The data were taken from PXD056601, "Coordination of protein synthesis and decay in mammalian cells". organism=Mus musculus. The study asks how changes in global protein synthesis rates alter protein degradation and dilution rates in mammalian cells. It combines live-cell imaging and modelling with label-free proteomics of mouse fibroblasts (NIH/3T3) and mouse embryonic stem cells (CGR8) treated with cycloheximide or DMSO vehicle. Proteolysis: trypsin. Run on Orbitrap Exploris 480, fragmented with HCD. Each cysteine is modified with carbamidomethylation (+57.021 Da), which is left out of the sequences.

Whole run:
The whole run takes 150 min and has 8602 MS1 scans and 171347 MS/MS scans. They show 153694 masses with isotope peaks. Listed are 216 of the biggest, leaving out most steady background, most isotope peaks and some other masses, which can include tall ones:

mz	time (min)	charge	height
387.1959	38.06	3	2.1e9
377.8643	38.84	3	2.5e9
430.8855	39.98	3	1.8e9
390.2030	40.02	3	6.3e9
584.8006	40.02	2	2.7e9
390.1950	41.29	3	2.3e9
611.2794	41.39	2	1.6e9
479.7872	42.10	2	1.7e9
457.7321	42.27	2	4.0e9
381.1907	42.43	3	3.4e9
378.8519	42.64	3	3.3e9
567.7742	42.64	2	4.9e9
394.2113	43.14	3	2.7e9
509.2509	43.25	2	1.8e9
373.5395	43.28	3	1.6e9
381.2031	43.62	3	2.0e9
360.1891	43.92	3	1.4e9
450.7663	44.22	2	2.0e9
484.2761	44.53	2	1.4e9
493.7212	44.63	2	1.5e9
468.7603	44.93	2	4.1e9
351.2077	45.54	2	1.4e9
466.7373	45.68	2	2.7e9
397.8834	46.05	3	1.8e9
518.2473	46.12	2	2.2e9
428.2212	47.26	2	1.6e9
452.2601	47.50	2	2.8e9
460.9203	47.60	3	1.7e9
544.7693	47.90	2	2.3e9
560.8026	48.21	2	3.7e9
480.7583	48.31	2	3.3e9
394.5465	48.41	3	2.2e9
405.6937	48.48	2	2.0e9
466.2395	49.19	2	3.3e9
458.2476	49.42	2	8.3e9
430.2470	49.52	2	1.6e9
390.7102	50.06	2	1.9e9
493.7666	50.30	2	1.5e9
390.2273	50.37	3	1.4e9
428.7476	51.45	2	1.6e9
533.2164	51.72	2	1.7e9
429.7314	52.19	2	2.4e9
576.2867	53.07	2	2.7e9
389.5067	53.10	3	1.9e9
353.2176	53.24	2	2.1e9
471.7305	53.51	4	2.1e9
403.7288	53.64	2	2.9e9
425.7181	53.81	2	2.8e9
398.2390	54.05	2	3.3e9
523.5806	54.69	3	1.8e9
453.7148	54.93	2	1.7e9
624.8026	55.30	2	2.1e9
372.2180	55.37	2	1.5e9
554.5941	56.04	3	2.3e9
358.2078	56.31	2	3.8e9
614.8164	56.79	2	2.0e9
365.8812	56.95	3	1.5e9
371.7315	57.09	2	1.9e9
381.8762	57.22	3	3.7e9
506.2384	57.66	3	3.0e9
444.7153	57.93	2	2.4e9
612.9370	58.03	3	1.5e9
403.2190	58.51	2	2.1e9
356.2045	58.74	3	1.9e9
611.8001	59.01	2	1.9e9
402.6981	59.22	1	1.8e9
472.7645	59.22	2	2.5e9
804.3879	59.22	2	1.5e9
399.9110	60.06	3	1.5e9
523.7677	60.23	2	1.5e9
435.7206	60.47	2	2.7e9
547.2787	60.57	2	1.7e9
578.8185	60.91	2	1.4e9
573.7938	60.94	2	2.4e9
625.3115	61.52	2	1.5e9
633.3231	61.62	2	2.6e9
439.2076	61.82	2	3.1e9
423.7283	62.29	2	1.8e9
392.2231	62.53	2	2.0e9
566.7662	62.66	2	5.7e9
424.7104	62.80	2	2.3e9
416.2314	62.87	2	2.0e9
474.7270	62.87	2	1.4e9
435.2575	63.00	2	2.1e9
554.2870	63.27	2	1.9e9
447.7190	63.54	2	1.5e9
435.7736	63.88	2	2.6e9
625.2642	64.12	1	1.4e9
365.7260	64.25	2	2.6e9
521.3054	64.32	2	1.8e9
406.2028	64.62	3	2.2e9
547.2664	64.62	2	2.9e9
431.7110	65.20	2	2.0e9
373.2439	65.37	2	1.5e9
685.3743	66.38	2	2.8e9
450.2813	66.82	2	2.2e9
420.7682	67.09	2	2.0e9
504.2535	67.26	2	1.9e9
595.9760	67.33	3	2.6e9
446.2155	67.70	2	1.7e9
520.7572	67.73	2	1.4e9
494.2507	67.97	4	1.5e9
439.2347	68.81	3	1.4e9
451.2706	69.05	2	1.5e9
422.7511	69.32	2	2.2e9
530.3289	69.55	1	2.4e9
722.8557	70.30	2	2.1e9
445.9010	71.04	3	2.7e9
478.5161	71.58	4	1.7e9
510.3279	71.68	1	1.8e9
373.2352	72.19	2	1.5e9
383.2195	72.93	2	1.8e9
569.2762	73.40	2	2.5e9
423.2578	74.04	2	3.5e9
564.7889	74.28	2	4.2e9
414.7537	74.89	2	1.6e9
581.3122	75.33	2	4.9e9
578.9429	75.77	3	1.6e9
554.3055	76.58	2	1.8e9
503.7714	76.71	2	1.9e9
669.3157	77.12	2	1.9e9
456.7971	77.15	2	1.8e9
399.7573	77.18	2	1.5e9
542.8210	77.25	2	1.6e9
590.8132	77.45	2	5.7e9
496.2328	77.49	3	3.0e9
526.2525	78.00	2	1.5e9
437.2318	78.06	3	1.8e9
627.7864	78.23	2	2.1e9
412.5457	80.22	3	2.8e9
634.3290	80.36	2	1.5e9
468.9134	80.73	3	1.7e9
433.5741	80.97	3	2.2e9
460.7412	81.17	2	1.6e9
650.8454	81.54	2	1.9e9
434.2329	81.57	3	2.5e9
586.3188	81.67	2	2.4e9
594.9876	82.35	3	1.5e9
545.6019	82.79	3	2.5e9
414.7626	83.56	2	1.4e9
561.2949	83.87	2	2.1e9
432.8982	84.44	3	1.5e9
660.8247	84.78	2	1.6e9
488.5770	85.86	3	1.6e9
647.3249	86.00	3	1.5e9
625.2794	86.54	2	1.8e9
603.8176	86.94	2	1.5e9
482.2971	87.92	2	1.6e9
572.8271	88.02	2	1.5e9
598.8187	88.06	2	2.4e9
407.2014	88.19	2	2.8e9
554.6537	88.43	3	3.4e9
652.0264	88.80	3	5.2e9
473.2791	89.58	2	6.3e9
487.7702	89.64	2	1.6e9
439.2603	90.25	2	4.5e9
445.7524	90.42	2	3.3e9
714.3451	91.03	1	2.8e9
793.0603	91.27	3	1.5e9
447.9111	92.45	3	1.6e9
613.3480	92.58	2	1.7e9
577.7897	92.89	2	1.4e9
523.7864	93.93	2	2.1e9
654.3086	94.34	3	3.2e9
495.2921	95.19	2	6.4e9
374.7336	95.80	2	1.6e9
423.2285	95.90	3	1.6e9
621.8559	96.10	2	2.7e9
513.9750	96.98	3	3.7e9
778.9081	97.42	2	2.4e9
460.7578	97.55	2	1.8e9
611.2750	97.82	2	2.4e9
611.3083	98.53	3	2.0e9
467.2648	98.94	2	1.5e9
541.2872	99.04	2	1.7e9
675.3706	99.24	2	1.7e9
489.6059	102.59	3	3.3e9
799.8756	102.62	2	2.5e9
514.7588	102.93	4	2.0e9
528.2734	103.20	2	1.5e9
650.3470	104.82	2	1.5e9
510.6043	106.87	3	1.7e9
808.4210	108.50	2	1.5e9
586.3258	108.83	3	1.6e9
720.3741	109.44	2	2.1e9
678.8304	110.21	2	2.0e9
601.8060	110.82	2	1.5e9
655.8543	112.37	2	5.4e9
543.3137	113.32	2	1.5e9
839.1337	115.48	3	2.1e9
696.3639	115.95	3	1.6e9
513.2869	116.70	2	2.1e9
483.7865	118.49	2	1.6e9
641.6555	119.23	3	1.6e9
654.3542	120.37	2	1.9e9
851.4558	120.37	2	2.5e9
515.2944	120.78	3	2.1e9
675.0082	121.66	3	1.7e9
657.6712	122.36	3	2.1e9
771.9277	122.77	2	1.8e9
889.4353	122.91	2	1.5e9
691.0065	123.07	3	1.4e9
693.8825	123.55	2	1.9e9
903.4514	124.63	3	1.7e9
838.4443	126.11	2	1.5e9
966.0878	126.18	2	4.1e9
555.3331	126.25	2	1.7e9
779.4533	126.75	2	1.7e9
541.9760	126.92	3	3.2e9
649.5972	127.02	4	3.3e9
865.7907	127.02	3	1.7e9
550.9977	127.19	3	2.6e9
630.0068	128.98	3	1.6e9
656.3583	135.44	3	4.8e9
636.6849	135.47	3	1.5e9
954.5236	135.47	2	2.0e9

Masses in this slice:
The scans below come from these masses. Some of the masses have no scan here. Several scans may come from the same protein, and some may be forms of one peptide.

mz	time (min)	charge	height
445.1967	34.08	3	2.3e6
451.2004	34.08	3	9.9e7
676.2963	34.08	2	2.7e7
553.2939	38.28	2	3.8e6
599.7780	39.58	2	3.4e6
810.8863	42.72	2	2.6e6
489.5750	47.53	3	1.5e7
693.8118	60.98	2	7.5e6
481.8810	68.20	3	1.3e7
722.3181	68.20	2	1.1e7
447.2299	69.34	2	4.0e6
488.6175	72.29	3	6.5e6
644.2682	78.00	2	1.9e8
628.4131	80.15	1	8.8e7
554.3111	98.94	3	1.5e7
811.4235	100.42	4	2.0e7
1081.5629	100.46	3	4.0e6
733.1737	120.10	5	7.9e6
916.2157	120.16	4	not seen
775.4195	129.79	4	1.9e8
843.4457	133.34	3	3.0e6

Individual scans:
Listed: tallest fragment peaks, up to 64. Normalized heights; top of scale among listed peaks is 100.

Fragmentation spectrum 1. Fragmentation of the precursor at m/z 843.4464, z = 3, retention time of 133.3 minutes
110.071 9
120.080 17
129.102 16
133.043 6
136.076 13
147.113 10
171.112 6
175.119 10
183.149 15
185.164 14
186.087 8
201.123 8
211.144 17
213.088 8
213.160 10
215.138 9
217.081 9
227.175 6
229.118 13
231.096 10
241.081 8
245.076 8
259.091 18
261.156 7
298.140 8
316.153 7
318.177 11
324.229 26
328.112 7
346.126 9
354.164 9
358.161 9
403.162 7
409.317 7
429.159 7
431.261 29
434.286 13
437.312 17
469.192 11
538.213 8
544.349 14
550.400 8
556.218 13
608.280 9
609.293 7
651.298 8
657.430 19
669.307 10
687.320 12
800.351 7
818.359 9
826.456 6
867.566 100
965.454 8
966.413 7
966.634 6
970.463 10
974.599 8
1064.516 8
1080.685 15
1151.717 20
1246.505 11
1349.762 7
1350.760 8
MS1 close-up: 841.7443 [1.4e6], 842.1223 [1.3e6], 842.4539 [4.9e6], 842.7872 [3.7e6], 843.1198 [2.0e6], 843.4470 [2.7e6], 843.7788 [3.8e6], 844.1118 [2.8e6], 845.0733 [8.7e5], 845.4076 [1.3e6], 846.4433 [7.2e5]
Peak identities: 147.113 (y1) | 261.156 (y2) | 318.177 (y3) | 431.261 (y4) | 544.349 (y5) | 657.430 (y6) | 867.566 (y8) | 434.286 (y8++) | 966.634 (y9) | 1080.685 (y10) | 1151.717 (y11) | 259.091 (b2) | 687.320 (b6) | 818.359 (b7) | 129.102 (y1-H2O) | 241.081 (b2-H2O) | 354.164 (b3-H2O) | 469.192 (b4-H2O) | 669.307 (b6-H2O) | 800.351 (b7-H2O) | 1246.505 (b11-H2O) | 231.096 (a2) | 171.112 (int(LG)) | 183.149 (int(PI-CO)) | 186.087 (int(AN)) | 201.123 (int(SL)) | 211.144 (int(PI)) | 215.138 (int(TI)) | 217.081 (int(TD)) | 227.175 (int(IL)) | 229.118 (int(LD)) | 245.076 (int(DE)) | 298.140 (int(LDS-H2O)) | 316.153 (int(LDS)) | 324.229 (int(PIL)) | 328.112 (int(TDE-H2O)) | 346.126 (int(TDE)) | 358.161 (int(ELD)) | 437.312 (int(PILI)) | 550.400 (int(PILIL))
Call: EELDSLMTDETIANVPILILGNK, 99%
Source protein: Small COPII coat GTPase SAR1B (Sar1b, Q9CQC9)

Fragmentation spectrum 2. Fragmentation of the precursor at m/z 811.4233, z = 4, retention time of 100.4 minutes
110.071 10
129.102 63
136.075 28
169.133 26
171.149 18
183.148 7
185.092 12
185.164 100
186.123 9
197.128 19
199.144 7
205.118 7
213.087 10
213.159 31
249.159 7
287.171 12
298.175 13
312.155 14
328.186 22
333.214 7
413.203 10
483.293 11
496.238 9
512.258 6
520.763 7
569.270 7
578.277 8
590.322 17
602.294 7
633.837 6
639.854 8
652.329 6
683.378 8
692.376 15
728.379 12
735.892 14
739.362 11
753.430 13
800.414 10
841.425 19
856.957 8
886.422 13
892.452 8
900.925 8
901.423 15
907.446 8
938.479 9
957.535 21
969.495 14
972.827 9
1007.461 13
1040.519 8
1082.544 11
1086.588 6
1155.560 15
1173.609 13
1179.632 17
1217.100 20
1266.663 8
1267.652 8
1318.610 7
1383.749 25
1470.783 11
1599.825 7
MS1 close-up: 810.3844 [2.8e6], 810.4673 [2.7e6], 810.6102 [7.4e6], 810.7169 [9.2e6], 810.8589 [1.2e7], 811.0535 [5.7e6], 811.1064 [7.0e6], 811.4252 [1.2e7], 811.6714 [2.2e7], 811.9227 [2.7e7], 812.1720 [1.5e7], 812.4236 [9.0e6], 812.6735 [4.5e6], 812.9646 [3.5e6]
Peak identities: 205.118 (y2) | 333.214 (y3) | 957.535 (y8) | 1086.588 (y9) | 1173.609 (y10) | 1383.749 (y12) | 692.376 (y12++) | 1470.783 (y13) | 735.892 (y13++) | 1599.825 (y14) | 800.414 (y14++) | 856.957 (y15++) | 938.479 (y16++) | 1217.100 (y22++) | 213.159 (b2) | 328.186 (b3) | 683.378 (y12-H2O++) | 185.164 (a2) | 287.171 (int(TGK)) | 298.175 (int(PVT)) | 312.155 (int(DPV)) | 413.203 (int(DPVT)) | 483.293 (int(PVTGK)) | 753.430 (int(PREELK)) | 136.075 (imm. Y)
Call: VIDPVTGKPCAGTAYLESPLSEPREELKVS, 90%
Source protein: Small ribosomal subunit protein uS17m (Mrps17, Q9CQE3)

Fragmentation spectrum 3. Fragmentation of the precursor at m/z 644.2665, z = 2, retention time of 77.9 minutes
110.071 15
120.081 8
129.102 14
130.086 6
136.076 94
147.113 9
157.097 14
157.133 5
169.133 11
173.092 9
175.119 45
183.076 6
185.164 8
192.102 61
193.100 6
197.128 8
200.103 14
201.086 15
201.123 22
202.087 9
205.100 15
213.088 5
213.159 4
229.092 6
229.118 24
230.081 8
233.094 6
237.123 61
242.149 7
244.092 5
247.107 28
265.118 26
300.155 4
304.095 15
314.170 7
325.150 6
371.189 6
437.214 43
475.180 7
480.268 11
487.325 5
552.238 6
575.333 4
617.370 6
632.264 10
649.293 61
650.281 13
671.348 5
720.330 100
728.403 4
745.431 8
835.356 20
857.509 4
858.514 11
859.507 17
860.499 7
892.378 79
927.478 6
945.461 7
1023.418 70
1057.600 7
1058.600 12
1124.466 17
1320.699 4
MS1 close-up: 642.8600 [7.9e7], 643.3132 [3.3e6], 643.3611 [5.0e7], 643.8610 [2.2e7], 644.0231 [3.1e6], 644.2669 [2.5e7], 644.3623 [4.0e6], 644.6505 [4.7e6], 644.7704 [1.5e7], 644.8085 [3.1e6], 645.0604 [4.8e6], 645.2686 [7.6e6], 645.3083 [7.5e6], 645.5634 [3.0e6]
Peak identities: 175.119 (y1) | 437.214 (y3) | 552.238 (y4) | 649.293 (y5) | 325.150 (y5++) | 720.330 (y6) | 835.356 (y7) | 892.378 (y8) | 1023.418 (y9) | 1124.466 (y10) | 265.118 (b2) | 632.264 (y5-NH3) | 247.107 (b2-H2O) | 237.123 (a2) | 205.100 (int(TM-CO)) | 213.088 (int(PD)) | 233.094 (int(TM)) | 244.092 (int(GDA)) | 304.095 (int(MGD)) | 475.180 (int(PDFD)) | 120.081 (imm. F) | 136.076 (imm. Y)
Call: YTMGDAPDFDR, 99%
Source protein: Glutathione S-transferase Mu 1 (Gstm1, P10649)

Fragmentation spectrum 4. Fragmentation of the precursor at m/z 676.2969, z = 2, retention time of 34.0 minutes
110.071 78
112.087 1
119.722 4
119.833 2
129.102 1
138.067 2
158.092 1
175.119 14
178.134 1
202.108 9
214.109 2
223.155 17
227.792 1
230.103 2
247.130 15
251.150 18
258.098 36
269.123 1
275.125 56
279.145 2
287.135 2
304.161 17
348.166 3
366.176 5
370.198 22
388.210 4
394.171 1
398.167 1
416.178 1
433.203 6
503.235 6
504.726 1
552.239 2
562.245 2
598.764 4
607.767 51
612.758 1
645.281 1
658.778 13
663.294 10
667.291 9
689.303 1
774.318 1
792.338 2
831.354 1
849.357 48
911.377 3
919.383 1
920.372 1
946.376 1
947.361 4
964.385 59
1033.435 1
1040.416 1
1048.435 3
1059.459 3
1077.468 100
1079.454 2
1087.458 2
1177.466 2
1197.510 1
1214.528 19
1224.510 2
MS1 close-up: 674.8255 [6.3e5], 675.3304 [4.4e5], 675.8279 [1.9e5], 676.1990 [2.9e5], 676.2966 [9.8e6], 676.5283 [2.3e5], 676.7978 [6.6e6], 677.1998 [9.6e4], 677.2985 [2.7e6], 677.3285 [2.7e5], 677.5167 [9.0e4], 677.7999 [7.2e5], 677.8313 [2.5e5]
Peak identities: 175.119 (y1) | 304.161 (y2) | 433.203 (y3) | 562.245 (y4) | 663.294 (y5) | 792.338 (y6) | 849.357 (y7) | 964.385 (y8) | 1077.468 (y9) | 1214.528 (y10) | 607.767 (y10++) | 275.125 (b2) | 388.210 (b3) | 503.235 (b4) | 689.303 (b6) | 919.383 (b8) | 1048.435 (b9) | 1177.466 (b10) | 158.092 (y1-NH3) | 287.135 (y2-NH3) | 416.178 (y3-NH3) | 645.281 (y5-H2O) | 774.318 (y6-H2O) | 831.354 (y7-H2O) | 946.376 (y8-H2O) | 947.361 (y8-NH3) | 1059.459 (y9-H2O) | 1197.510 (y10-NH3) | 598.764 (y10-H2O++) | 370.198 (b3-H2O) | 247.130 (a2) | 667.291 (p-H2O++) | 223.155 (int(HL-CO)) | 251.150 (int(HL)) | 366.176 (int(HLD)) | 110.071 (imm. H) | 112.087 (imm. R-NH3)
Call: HHLDGETEEER, 99%
Source protein: Glutathione S-transferase Mu 1 (Gstm1, P10649)

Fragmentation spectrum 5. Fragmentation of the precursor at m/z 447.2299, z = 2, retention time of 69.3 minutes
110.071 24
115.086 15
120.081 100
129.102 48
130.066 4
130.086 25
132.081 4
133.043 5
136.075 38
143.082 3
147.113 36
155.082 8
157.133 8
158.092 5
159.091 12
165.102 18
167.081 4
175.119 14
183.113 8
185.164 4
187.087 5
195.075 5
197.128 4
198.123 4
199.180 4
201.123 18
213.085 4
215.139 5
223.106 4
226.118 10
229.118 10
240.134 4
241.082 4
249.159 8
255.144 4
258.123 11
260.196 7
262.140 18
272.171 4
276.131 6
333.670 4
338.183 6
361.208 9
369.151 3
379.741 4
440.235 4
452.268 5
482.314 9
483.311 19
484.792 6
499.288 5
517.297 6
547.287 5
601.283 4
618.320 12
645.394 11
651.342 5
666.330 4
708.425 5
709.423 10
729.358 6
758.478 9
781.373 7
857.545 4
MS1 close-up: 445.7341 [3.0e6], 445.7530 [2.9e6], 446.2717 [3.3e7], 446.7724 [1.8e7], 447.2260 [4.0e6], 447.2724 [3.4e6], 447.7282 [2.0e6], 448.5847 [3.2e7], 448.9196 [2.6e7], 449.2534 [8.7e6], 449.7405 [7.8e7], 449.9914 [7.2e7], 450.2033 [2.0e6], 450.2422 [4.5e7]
Peak identities: 147.113 (y1) | 262.140 (y2) | 361.208 (y3) | 547.287 (y4) | 618.320 (y5) | 276.131 (b2) | 129.102 (y1-H2O) | 130.086 (y1-NH3) | 729.358 (y6-NH3) | 258.123 (b2-H2O) | 120.081 (imm. F) | 159.091 (imm. W)
Call: FQAWVDK, 99%
Source protein: Paired amphipathic helix protein Sin3a (Sin3a, Q60520)

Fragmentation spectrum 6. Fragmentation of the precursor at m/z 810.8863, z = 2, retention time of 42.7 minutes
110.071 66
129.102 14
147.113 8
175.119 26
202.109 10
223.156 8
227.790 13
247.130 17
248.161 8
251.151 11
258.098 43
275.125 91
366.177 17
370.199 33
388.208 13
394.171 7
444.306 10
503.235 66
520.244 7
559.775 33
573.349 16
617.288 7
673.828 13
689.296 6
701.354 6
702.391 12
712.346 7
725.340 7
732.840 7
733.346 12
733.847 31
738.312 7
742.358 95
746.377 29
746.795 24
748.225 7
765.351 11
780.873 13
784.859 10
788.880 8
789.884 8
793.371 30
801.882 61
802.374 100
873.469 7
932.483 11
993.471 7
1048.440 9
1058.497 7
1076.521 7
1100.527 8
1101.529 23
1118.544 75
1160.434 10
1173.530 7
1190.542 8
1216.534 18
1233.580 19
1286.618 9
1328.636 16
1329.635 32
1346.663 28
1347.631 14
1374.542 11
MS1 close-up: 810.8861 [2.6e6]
Compared with scan 4, this peptide measures about 269.18 Da heavier. Shared peaks include that scan's b2, b3, b4, b6, b9 and y1. Shifted by that mass: scan 4's y2 to 573.349 (y4 here), y3 to 702.391 (y5 here), y5 to 932.483 (y7 here), y7 to 1118.544 (y9 here), y8 to 1233.580 (y10 here).
Peak identities: 175.119 (y1) | 444.306 (y3) | 573.349 (y4) | 702.391 (y5) | 932.483 (y7) | 1118.544 (y9) | 559.775 (y9++) | 1233.580 (y10) | 617.288 (y10++) | 1346.663 (y11) | 673.828 (y11++) | 742.358 (y12++) | 275.125 (b2) | 388.208 (b3) | 503.235 (b4) | 689.296 (b6) | 1048.440 (b9) | 1100.527 (y9-H2O) | 1101.529 (y9-NH3) | 1216.534 (y10-NH3) | 1328.636 (y11-H2O) | 1329.635 (y11-NH3) | 733.346 (y12-H2O++) | 733.847 (y12-NH3++) | 370.199 (b3-H2O) | 247.130 (a2) | 801.882 (p-H2O++) | 802.374 (p-NH3++) | 223.156 (int(HL-CO)) | 251.151 (int(HL)) | 366.177 (int(HLD)) | 110.071 (imm. H)
Call: HHLDGETEEERIR, 99%
Source protein: Glutathione S-transferase Mu 1 (Gstm1, P10649)

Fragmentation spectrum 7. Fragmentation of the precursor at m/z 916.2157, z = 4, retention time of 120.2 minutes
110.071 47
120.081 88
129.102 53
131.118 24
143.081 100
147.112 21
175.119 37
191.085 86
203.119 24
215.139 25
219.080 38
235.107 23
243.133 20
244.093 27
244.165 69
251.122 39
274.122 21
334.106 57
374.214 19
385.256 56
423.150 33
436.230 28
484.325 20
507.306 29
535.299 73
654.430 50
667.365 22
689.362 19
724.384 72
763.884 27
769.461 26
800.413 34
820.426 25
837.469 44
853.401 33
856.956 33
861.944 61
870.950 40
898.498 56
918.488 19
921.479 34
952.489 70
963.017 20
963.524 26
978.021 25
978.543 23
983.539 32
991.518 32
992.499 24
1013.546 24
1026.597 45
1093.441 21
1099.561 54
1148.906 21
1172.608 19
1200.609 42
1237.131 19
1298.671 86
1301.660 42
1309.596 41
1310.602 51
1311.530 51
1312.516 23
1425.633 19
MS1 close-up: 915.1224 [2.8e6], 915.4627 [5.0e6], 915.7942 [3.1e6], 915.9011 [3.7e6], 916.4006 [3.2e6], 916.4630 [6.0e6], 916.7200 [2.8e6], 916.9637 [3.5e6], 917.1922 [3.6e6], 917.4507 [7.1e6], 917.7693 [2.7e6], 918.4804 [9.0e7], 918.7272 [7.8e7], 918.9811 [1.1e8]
Peak identities: 175.119 (y1) | 374.214 (y3) | 667.365 (y6) | 724.384 (y7) | 837.469 (y8) | 952.489 (y9) | 1099.561 (y10) | 1200.609 (y11) | 1301.660 (y12) | 436.230 (b4) | 535.299 (b5) | 983.539 (b9) | 763.884 (b14++) | 820.426 (b15++) | 870.950 (b16++) | 963.017 (b18++) | 991.518 (b19++) | 861.944 (b16-H2O++) | 918.488 (b17-H2O++) | 507.306 (a5) | 110.071 (imm. H) | 120.081 (imm. F) | 963.524 (b18++ isotope)
Call: LGQHVPTLHPTSEELTIAGMTFTTFDLGGHVQAR, 99%
Source protein: Small COPII coat GTPase SAR1B (Sar1b, Q9CQC9)

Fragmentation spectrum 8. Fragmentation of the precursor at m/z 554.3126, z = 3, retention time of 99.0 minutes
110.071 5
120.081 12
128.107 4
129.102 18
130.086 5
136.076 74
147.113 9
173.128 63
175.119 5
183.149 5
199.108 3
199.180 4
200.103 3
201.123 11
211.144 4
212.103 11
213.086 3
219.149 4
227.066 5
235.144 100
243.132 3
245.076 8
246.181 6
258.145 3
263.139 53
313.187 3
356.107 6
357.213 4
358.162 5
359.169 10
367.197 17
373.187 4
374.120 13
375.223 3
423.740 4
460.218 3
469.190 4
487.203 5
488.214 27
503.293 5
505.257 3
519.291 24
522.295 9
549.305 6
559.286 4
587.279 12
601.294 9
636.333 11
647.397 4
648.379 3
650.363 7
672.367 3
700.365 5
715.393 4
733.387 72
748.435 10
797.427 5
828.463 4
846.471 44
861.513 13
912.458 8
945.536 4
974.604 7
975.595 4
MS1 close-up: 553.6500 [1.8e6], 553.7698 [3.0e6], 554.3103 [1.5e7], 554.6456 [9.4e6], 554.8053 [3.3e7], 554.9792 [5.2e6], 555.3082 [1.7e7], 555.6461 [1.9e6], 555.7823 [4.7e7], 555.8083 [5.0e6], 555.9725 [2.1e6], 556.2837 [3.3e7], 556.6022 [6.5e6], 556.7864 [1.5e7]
Peak identities: 147.113 (y1) | 519.291 (y4) | 748.435 (y6) | 861.513 (y7) | 974.604 (y8) | 201.123 (b2) | 129.102 (y1-H2O) | 130.086 (y1-NH3) | 258.145 (y2-NH3) | 173.128 (a2) | 120.081 (imm. F)
Call: TVEDELLLTKPFQK, 90%
Source protein: Protein FRA10AC1 homolog (Fra10ac1, Q8BP78)

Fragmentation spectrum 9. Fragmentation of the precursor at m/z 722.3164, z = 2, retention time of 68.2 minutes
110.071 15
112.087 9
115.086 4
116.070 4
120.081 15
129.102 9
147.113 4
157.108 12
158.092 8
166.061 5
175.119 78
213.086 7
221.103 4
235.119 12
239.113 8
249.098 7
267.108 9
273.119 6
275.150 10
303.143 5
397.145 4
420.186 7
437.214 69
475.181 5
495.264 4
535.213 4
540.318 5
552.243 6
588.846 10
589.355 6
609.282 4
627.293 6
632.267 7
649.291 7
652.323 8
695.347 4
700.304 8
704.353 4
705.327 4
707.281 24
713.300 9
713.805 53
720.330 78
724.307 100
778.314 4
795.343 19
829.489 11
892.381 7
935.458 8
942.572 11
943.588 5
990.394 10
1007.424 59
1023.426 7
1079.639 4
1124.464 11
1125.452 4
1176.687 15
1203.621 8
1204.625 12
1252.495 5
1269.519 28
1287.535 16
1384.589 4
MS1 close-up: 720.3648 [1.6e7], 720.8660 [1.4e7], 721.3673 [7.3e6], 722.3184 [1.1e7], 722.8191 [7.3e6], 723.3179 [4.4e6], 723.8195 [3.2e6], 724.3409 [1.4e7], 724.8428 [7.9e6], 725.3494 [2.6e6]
Relative to scan 3, this peptide measures about 156.10 Da heavier. Shared peaks include scan 3's y1, y3, y4, y5, y6, y9 and y10.
Peak identities: 175.119 (y1) | 437.214 (y3) | 552.243 (y4) | 649.291 (y5) | 720.330 (y6) | 1023.426 (y9) | 1124.464 (y10) | 1287.535 (y11) | 609.282 (b5) | 724.307 (b6) | 795.343 (b7) | 1007.424 (b9) | 1269.519 (b11) | 157.108 (y1-H2O) | 158.092 (y1-NH3) | 273.119 (y2-NH3) | 420.186 (y3-NH3) | 535.213 (y4-NH3) | 632.267 (y5-NH3) | 303.143 (b2-NH3) | 707.281 (b6-NH3) | 778.314 (b7-NH3) | 990.394 (b9-NH3) | 1252.495 (b11-NH3) | 713.805 (p-NH3++) | 213.086 (int(PD)) | 475.181 (int(PDFD)) | 112.087 (imm. R-NH3) | 120.081 (imm. F)
Call: RYTMGDAPDFDR, 99%
Source protein: Glutathione S-transferase Mu 1 (Gstm1, P10649)

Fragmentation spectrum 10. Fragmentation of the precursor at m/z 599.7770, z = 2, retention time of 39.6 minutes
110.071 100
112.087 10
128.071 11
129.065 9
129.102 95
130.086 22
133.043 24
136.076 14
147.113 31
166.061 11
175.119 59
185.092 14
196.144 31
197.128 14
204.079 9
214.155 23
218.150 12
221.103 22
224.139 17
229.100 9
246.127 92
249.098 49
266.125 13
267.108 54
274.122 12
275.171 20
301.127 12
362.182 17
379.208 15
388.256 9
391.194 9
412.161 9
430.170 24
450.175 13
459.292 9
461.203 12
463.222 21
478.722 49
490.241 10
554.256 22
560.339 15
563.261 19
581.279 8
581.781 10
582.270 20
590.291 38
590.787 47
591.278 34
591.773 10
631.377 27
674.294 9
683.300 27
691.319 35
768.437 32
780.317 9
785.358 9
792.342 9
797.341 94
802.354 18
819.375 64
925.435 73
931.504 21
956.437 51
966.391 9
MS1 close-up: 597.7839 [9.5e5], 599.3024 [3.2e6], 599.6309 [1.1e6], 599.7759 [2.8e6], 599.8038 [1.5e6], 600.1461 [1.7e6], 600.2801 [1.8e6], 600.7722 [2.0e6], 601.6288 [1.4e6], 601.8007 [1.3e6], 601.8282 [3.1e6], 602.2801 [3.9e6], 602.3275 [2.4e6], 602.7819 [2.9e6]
Peak identities: 175.119 (y1) | 391.194 (y3) | 554.256 (y4) | 683.300 (y5) | 797.341 (y6) | 925.435 (y7) | 463.222 (y7++) | 274.122 (b2) | 780.317 (y6-NH3) | 133.043 (a1) | 246.127 (a2) | 112.087 (imm. R-NH3) | 136.076 (imm. Y)
Call: CLKNEYSER, 99%
Source protein: COX assembly mitochondrial protein 2 homolog (Cmc2, Q8K199)
Probably co-isolated: EHYHATALGAK (2+, m/z 599.30): 147.113 (y1) | 218.150 (y2) | 267.108 (b2) | 275.171 (y3) | 388.256 (y4) | 430.170 (b3) | 459.292 (y5) | 560.339 (y6) | 631.377 (y7) | 768.437 (y8) | 931.504 (y9)

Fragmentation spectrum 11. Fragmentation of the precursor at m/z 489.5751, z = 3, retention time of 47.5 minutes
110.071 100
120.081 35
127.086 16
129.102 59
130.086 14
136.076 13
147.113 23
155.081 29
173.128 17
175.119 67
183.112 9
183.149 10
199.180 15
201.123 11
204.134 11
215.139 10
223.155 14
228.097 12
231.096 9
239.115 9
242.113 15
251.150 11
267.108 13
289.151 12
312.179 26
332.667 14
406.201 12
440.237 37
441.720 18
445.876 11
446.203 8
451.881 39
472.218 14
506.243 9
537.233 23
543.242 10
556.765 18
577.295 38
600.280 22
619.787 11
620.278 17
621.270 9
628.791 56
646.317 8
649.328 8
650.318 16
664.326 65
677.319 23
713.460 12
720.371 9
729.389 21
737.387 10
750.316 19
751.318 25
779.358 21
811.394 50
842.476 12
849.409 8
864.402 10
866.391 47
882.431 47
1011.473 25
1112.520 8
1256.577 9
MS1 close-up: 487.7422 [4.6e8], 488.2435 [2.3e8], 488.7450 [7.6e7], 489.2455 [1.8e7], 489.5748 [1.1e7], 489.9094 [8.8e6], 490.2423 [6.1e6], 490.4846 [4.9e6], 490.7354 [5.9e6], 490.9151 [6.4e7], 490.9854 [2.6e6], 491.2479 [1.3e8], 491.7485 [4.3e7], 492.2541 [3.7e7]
Peak identities: 175.119 (y1) | 312.179 (y2) | 440.237 (y3) | 577.295 (y4) | 289.151 (y4++) | 664.326 (y5) | 332.667 (y5++) | 811.394 (y6) | 406.201 (y6++) | 882.431 (y7) | 441.720 (y7++) | 1011.473 (y8) | 506.243 (y8++) | 1112.520 (y9) | 556.765 (y9++) | 600.280 (y10++) | 1256.577 (y11) | 628.791 (y11++) | 677.319 (y12++) | 451.881 (y12+++) | 646.317 (y5-H2O) | 619.787 (y11-H2O++) | 620.278 (y11-NH3++) | 183.149 (a2) | 127.086 (int(PG-CO)) | 155.081 (int(PG)) | 231.096 (int(TE)) | 242.113 (int(PGS)) | 543.242 (int(PGSTEA)) | 110.071 (imm. H) | 120.081 (imm. F)
Call: IPGSTEAFSHQHR, 99%
Source protein: Paired amphipathic helix protein Sin3a (Sin3a, Q60520)

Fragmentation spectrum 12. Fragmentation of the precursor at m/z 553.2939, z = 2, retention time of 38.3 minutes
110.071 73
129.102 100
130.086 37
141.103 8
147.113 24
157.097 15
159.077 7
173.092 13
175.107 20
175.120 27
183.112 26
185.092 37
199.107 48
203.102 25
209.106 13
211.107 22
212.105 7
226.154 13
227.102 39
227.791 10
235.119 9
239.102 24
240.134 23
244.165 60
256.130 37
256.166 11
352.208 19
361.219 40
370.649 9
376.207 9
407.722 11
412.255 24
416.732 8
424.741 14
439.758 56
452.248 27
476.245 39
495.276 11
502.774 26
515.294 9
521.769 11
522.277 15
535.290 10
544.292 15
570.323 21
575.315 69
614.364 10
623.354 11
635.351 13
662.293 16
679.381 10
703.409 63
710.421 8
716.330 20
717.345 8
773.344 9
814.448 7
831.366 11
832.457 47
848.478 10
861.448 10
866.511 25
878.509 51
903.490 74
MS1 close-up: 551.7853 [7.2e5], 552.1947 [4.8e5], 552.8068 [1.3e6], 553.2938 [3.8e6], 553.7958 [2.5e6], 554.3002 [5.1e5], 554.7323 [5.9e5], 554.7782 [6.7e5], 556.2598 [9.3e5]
Peak identities: 175.120 (y1) | 361.219 (y3) | 476.245 (y4) | 575.315 (y5) | 703.409 (y6) | 352.208 (y6++) | 832.457 (y7) | 416.732 (y7++) | 903.490 (y8) | 452.248 (y8++) | 502.774 (y9++) | 203.102 (b2) | 814.448 (y7-H2O) | 407.722 (y7-H2O++) | 185.092 (b2-H2O) | 256.130 (b3-H2O) | 175.107 (a2) | 544.292 (p-H2O++)
Call: TTAEKVDSVR, 99%
Source protein: Paired amphipathic helix protein Sin3a (Sin3a, Q60520)

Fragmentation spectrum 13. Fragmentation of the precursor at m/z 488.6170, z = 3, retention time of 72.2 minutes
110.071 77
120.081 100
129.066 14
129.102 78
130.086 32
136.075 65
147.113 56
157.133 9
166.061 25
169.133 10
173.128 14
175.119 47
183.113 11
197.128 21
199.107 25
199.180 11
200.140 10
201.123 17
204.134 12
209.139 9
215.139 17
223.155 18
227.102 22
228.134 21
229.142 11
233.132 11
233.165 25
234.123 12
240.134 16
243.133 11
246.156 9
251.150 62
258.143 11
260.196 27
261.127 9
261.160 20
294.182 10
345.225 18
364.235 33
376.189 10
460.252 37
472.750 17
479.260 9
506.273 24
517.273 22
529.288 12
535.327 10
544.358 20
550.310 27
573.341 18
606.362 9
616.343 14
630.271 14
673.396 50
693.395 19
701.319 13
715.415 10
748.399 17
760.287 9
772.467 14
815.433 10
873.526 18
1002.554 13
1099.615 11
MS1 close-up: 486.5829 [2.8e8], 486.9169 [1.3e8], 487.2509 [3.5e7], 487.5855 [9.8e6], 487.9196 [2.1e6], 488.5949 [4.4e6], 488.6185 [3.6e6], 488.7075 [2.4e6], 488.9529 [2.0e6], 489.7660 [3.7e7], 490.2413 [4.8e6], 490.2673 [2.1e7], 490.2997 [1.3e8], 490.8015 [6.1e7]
Peak identities: 147.113 (y1) | 544.358 (y4) | 673.396 (y5) | 772.467 (y6) | 873.526 (y7) | 1002.554 (y8) | 1099.615 (y9) | 550.310 (y9++) | 251.150 (b2) | 364.235 (b3) | 460.252 (b8++) | 129.102 (y1-H2O) | 130.086 (y1-NH3) | 200.140 (y3-NH3++) | 223.155 (a2) | 110.071 (imm. H)
Call: IHLPETVEQLRK at M+1, 90%
Source protein: Peripheral plasma membrane protein CASK (Cask, O70589)

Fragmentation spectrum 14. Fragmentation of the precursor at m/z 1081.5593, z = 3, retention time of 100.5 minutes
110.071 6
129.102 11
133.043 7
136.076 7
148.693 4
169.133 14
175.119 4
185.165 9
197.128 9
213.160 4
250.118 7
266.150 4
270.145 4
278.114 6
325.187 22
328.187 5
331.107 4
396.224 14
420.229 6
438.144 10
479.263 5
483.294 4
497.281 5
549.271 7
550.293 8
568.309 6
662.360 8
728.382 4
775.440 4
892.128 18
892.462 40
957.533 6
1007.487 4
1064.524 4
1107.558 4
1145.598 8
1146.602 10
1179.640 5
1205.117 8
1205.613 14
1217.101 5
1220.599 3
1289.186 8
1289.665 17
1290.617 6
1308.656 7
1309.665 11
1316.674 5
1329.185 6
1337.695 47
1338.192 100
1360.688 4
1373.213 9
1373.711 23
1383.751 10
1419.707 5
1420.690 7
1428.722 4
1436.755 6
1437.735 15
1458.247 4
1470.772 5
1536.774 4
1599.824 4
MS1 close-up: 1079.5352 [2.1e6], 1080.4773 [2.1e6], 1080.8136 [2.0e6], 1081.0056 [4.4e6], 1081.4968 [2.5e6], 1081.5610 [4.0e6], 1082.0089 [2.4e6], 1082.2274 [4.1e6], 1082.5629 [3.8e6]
Same neutral mass as scan 2, at another charge and at about the same time. The peaks in common include that scan's b2, b3, y8, y12, y13, y14 and y22++.
Peak identities: 957.533 (y8) | 1383.751 (y12) | 1470.772 (y13) | 1599.824 (y14) | 1217.101 (y22++) | 1309.665 (y24++) | 1458.247 (y27++) | 213.160 (b2) | 328.187 (b3) | 185.165 (a2) | 133.043 (imm. C(cam)) | 136.076 (imm. Y)
Call: VIDPVTGKPCAGTAYLESPLSEPREELKVS, 90%
Source protein: Small ribosomal subunit protein uS17m (Mrps17, Q9CQE3)
Probably co-isolated: NYCSTVQYGNAQIIECLK (2+, m/z 1081.00): 278.114 (b2) | 420.229 (y3) | 438.144 (b3) | 549.271 (y4) | 775.440 (y6) | 1145.598 (y10) | 1308.656 (y11)

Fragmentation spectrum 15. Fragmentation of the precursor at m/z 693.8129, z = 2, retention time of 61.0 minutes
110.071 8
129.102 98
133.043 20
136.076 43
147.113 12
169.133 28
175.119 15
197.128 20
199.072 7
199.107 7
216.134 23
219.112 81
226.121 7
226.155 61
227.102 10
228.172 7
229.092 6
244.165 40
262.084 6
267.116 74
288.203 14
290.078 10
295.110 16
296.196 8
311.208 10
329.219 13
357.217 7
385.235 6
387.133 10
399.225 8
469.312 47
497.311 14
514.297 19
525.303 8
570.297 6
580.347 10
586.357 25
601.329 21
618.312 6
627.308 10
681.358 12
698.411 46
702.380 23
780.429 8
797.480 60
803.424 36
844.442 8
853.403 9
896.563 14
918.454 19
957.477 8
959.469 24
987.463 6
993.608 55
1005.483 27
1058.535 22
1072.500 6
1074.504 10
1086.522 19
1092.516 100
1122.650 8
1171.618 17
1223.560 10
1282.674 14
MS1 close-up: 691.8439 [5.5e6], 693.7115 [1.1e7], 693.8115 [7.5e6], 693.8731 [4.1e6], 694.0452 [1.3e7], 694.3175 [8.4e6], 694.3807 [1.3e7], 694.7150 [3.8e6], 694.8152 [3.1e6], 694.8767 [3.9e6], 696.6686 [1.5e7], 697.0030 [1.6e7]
Peak identities: 175.119 (y1) | 288.203 (y2) | 514.297 (y4) | 601.329 (y5) | 702.380 (y6) | 803.424 (y7) | 918.454 (y8) | 1005.483 (y9) | 1092.516 (y10) | 1223.560 (y11) | 295.110 (b2) | 1074.504 (y10-H2O) | 267.116 (a2) | 136.076 (imm. Y)
Call: YMSSDTTSPELR, 99%
Source protein: Paired amphipathic helix protein Sin3a (Sin3a, Q60520)
Probably co-isolated: VKELNNVCEPVVTQPKPK (3+, m/z 693.71): 147.113 (y1) | 228.172 (b2) | 244.165 (y2) | 469.312 (y4) | 957.477 (b8) | 993.608 (y9) | 1086.522 (b9) | 1122.650 (y10) | 1282.674 (y11)

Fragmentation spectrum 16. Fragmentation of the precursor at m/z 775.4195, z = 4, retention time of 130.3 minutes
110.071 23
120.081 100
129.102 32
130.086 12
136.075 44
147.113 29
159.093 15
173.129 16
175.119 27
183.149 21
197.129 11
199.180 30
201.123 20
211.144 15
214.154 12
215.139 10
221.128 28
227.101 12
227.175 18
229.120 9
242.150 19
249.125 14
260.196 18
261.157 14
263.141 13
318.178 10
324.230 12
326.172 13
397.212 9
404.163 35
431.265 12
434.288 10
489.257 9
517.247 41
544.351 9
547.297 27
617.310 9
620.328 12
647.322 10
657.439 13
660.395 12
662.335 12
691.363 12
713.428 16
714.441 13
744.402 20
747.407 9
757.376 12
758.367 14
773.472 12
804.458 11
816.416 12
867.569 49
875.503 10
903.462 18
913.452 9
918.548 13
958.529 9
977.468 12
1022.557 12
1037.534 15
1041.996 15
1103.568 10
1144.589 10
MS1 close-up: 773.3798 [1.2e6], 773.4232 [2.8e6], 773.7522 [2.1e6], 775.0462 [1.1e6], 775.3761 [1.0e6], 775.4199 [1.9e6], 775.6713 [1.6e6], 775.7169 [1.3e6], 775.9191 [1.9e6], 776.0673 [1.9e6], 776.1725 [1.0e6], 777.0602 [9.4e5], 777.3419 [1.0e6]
Against scan 1, the neutral mass is about 570.33 Da heavier. Shared peaks include scan 1's y1, y2, y3, y4, y5, y6, y8 and y8++.
Peak identities: 147.113 (y1) | 261.157 (y2) | 318.178 (y3) | 431.265 (y4) | 544.351 (y5) | 657.439 (y6) | 867.569 (y8) | 434.288 (y8++) | 227.175 (b2) | 1144.589 (b10) | 129.102 (y1-H2O) | 130.086 (y1-NH3) | 620.328 (b11-H2O++) | 199.180 (a2) | 324.230 (int(PIL))
Call: LLESKEELDSLMTDETIANVPILILGNK, 90%
Source protein: Small COPII coat GTPase SAR1B (Sar1b, Q9CQC9)

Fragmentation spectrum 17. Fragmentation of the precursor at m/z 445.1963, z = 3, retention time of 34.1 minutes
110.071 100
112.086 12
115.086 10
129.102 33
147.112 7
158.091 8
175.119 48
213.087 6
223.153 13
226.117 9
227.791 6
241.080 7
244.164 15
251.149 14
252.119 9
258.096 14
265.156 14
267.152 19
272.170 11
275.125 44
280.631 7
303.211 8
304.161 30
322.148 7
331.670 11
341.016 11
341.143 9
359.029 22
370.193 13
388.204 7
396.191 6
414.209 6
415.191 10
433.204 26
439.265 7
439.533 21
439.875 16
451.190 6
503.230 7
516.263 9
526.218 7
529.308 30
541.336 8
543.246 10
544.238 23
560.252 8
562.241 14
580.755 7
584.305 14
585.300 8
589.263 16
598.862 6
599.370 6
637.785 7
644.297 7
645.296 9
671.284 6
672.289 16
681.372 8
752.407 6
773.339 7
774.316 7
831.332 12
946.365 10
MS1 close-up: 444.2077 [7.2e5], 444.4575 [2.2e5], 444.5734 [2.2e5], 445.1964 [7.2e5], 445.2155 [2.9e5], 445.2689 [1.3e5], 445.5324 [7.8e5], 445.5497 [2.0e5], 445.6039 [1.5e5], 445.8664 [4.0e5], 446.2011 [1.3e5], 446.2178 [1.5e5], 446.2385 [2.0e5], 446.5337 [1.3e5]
Peak identities: 175.119 (y1) | 304.161 (y2) | 433.204 (y3) | 562.241 (y4) | 774.316 (y6) | 831.332 (y7) | 946.365 (y8) | 275.125 (b2) | 388.204 (b3) | 503.230 (b4) | 252.119 (b4++) | 560.252 (b5) | 280.631 (b5++) | 671.284 (b6) | 451.190 (b8++) | 158.091 (y1-NH3) | 415.191 (y3-H2O) | 544.238 (y4-H2O) | 370.193 (b3-H2O) | 213.087 (int(E[Dehydrated]T)) | 223.153 (int(HL-CO)) | 251.149 (int(HL)) | 110.071 (imm. H) | 112.086 (imm. R-NH3)
Call: HHLDGE[Dehydrated]TEEER, 40%; alternatively HHLDGET[Dehydrated]EEER, 35%; alternatively HHLDGETE[Dehydrated]EER, 10%
The site of the modification is ambiguous.
Source protein: Glutathione S-transferase Mu 1 (Gstm1, P10649)

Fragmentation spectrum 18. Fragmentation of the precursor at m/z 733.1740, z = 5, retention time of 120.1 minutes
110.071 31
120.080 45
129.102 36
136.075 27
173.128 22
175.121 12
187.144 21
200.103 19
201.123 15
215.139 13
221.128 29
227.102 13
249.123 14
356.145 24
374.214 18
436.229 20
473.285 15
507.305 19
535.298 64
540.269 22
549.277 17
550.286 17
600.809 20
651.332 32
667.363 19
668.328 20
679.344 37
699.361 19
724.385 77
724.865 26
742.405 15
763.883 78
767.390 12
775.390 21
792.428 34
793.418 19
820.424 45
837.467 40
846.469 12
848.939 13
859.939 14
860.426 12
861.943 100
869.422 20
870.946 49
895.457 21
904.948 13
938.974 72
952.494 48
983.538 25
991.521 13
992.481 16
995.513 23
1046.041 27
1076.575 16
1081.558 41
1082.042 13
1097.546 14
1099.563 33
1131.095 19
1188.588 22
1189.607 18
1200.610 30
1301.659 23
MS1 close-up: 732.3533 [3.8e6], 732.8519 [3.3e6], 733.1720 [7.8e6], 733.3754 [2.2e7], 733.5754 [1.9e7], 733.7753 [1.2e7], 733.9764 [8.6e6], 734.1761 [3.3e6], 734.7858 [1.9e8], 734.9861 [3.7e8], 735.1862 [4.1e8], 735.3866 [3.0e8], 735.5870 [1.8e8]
Same neutral mass as scan 7, in a different charge state and at about the same time. Recurring here: that scan's y3, y6, y7, y8, y9, y10, y11 and y12.
Peak identities: 175.121 (y1) | 374.214 (y3) | 473.285 (y4) | 667.363 (y6) | 724.385 (y7) | 837.467 (y8) | 952.494 (y9) | 1099.563 (y10) | 550.286 (y10++) | 1200.610 (y11) | 600.809 (y11++) | 1301.659 (y12) | 651.332 (y12++) | 724.865 (y13++) | 775.390 (y14++) | 869.422 (y16++) | 904.948 (y17++) | 436.229 (b4) | 535.298 (b5) | 983.538 (b9) | 699.361 (b13++) | 763.883 (b14++) | 820.424 (b15++) | 870.946 (b16++) | 991.521 (b19++) | 1081.558 (y10-H2O) | 1188.588 (y22-H2O++) | 861.943 (b16-H2O++) | 507.305 (a5) | 187.144 (int(TL-CO)) | 200.103 (int(QA)) | 215.139 (int(TL)) | 221.128 (int(TF-CO)) | 249.123 (int(TF)) | 110.071 (imm. H) | 120.080 (imm. F)
Call: LGQHVPTLHPTSEELTIAGMTFTTFDLGGHVQAR, 99%
Source protein: Small COPII coat GTPase SAR1B (Sar1b, Q9CQC9)

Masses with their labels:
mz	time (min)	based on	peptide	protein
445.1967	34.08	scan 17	HHLDGE[Dehydrated]TEEER (site uncertain)	Gstm1
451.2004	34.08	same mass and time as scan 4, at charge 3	HHLDGETEEER	Gstm1
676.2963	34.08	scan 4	HHLDGETEEER	Gstm1
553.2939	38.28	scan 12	TTAEKVDSVR	Sin3a
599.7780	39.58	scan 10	CLKNEYSER	Cmc2
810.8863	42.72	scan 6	HHLDGETEEERIR	Gstm1
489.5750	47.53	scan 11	IPGSTEAFSHQHR	Sin3a
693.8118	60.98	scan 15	YMSSDTTSPELR	Sin3a
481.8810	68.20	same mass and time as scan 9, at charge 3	RYTMGDAPDFDR	Gstm1
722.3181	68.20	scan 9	RYTMGDAPDFDR	Gstm1
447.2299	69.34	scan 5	FQAWVDK	Sin3a
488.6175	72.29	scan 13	IHLPETVEQLRK at M+1	Cask
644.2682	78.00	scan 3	YTMGDAPDFDR	Gstm1
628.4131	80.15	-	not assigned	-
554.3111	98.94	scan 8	TVEDELLLTKPFQK	Fra10ac1
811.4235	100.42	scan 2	VIDPVTGKPCAGTAYLESPLSEPREELKVS	Mrps17
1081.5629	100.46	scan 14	VIDPVTGKPCAGTAYLESPLSEPREELKVS	Mrps17
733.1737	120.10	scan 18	LGQHVPTLHPTSEELTIAGMTFTTFDLGGHVQAR	Sar1b
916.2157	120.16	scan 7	LGQHVPTLHPTSEELTIAGMTFTTFDLGGHVQAR	Sar1b
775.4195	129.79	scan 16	LLESKEELDSLMTDETIANVPILILGNK	Sar1b
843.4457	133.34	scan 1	EELDSLMTDETIANVPILILGNK	Sar1b

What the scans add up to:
- Scans 1, 7, 16 and 18: 3 peptides of Small COPII coat GTPase SAR1B (Sar1b, Q9CQC9). These scans cover residues 50-83 and 108-135 of its 198 residues.
- Scans 3, 4, 6, 9 and 17: 4 peptides of Glutathione S-transferase Mu 1 (Gstm1, P10649). These scans cover residues 32-43 and 84-96 of its 218 residues.
- Scans 5, 11, 12 and 15: 4 peptides of Paired amphipathic helix protein Sin3a (Sin3a, Q60520). These scans cover residues 20-32, 392-401, 1106-1117 and 1211-1217 of its 1274 residues.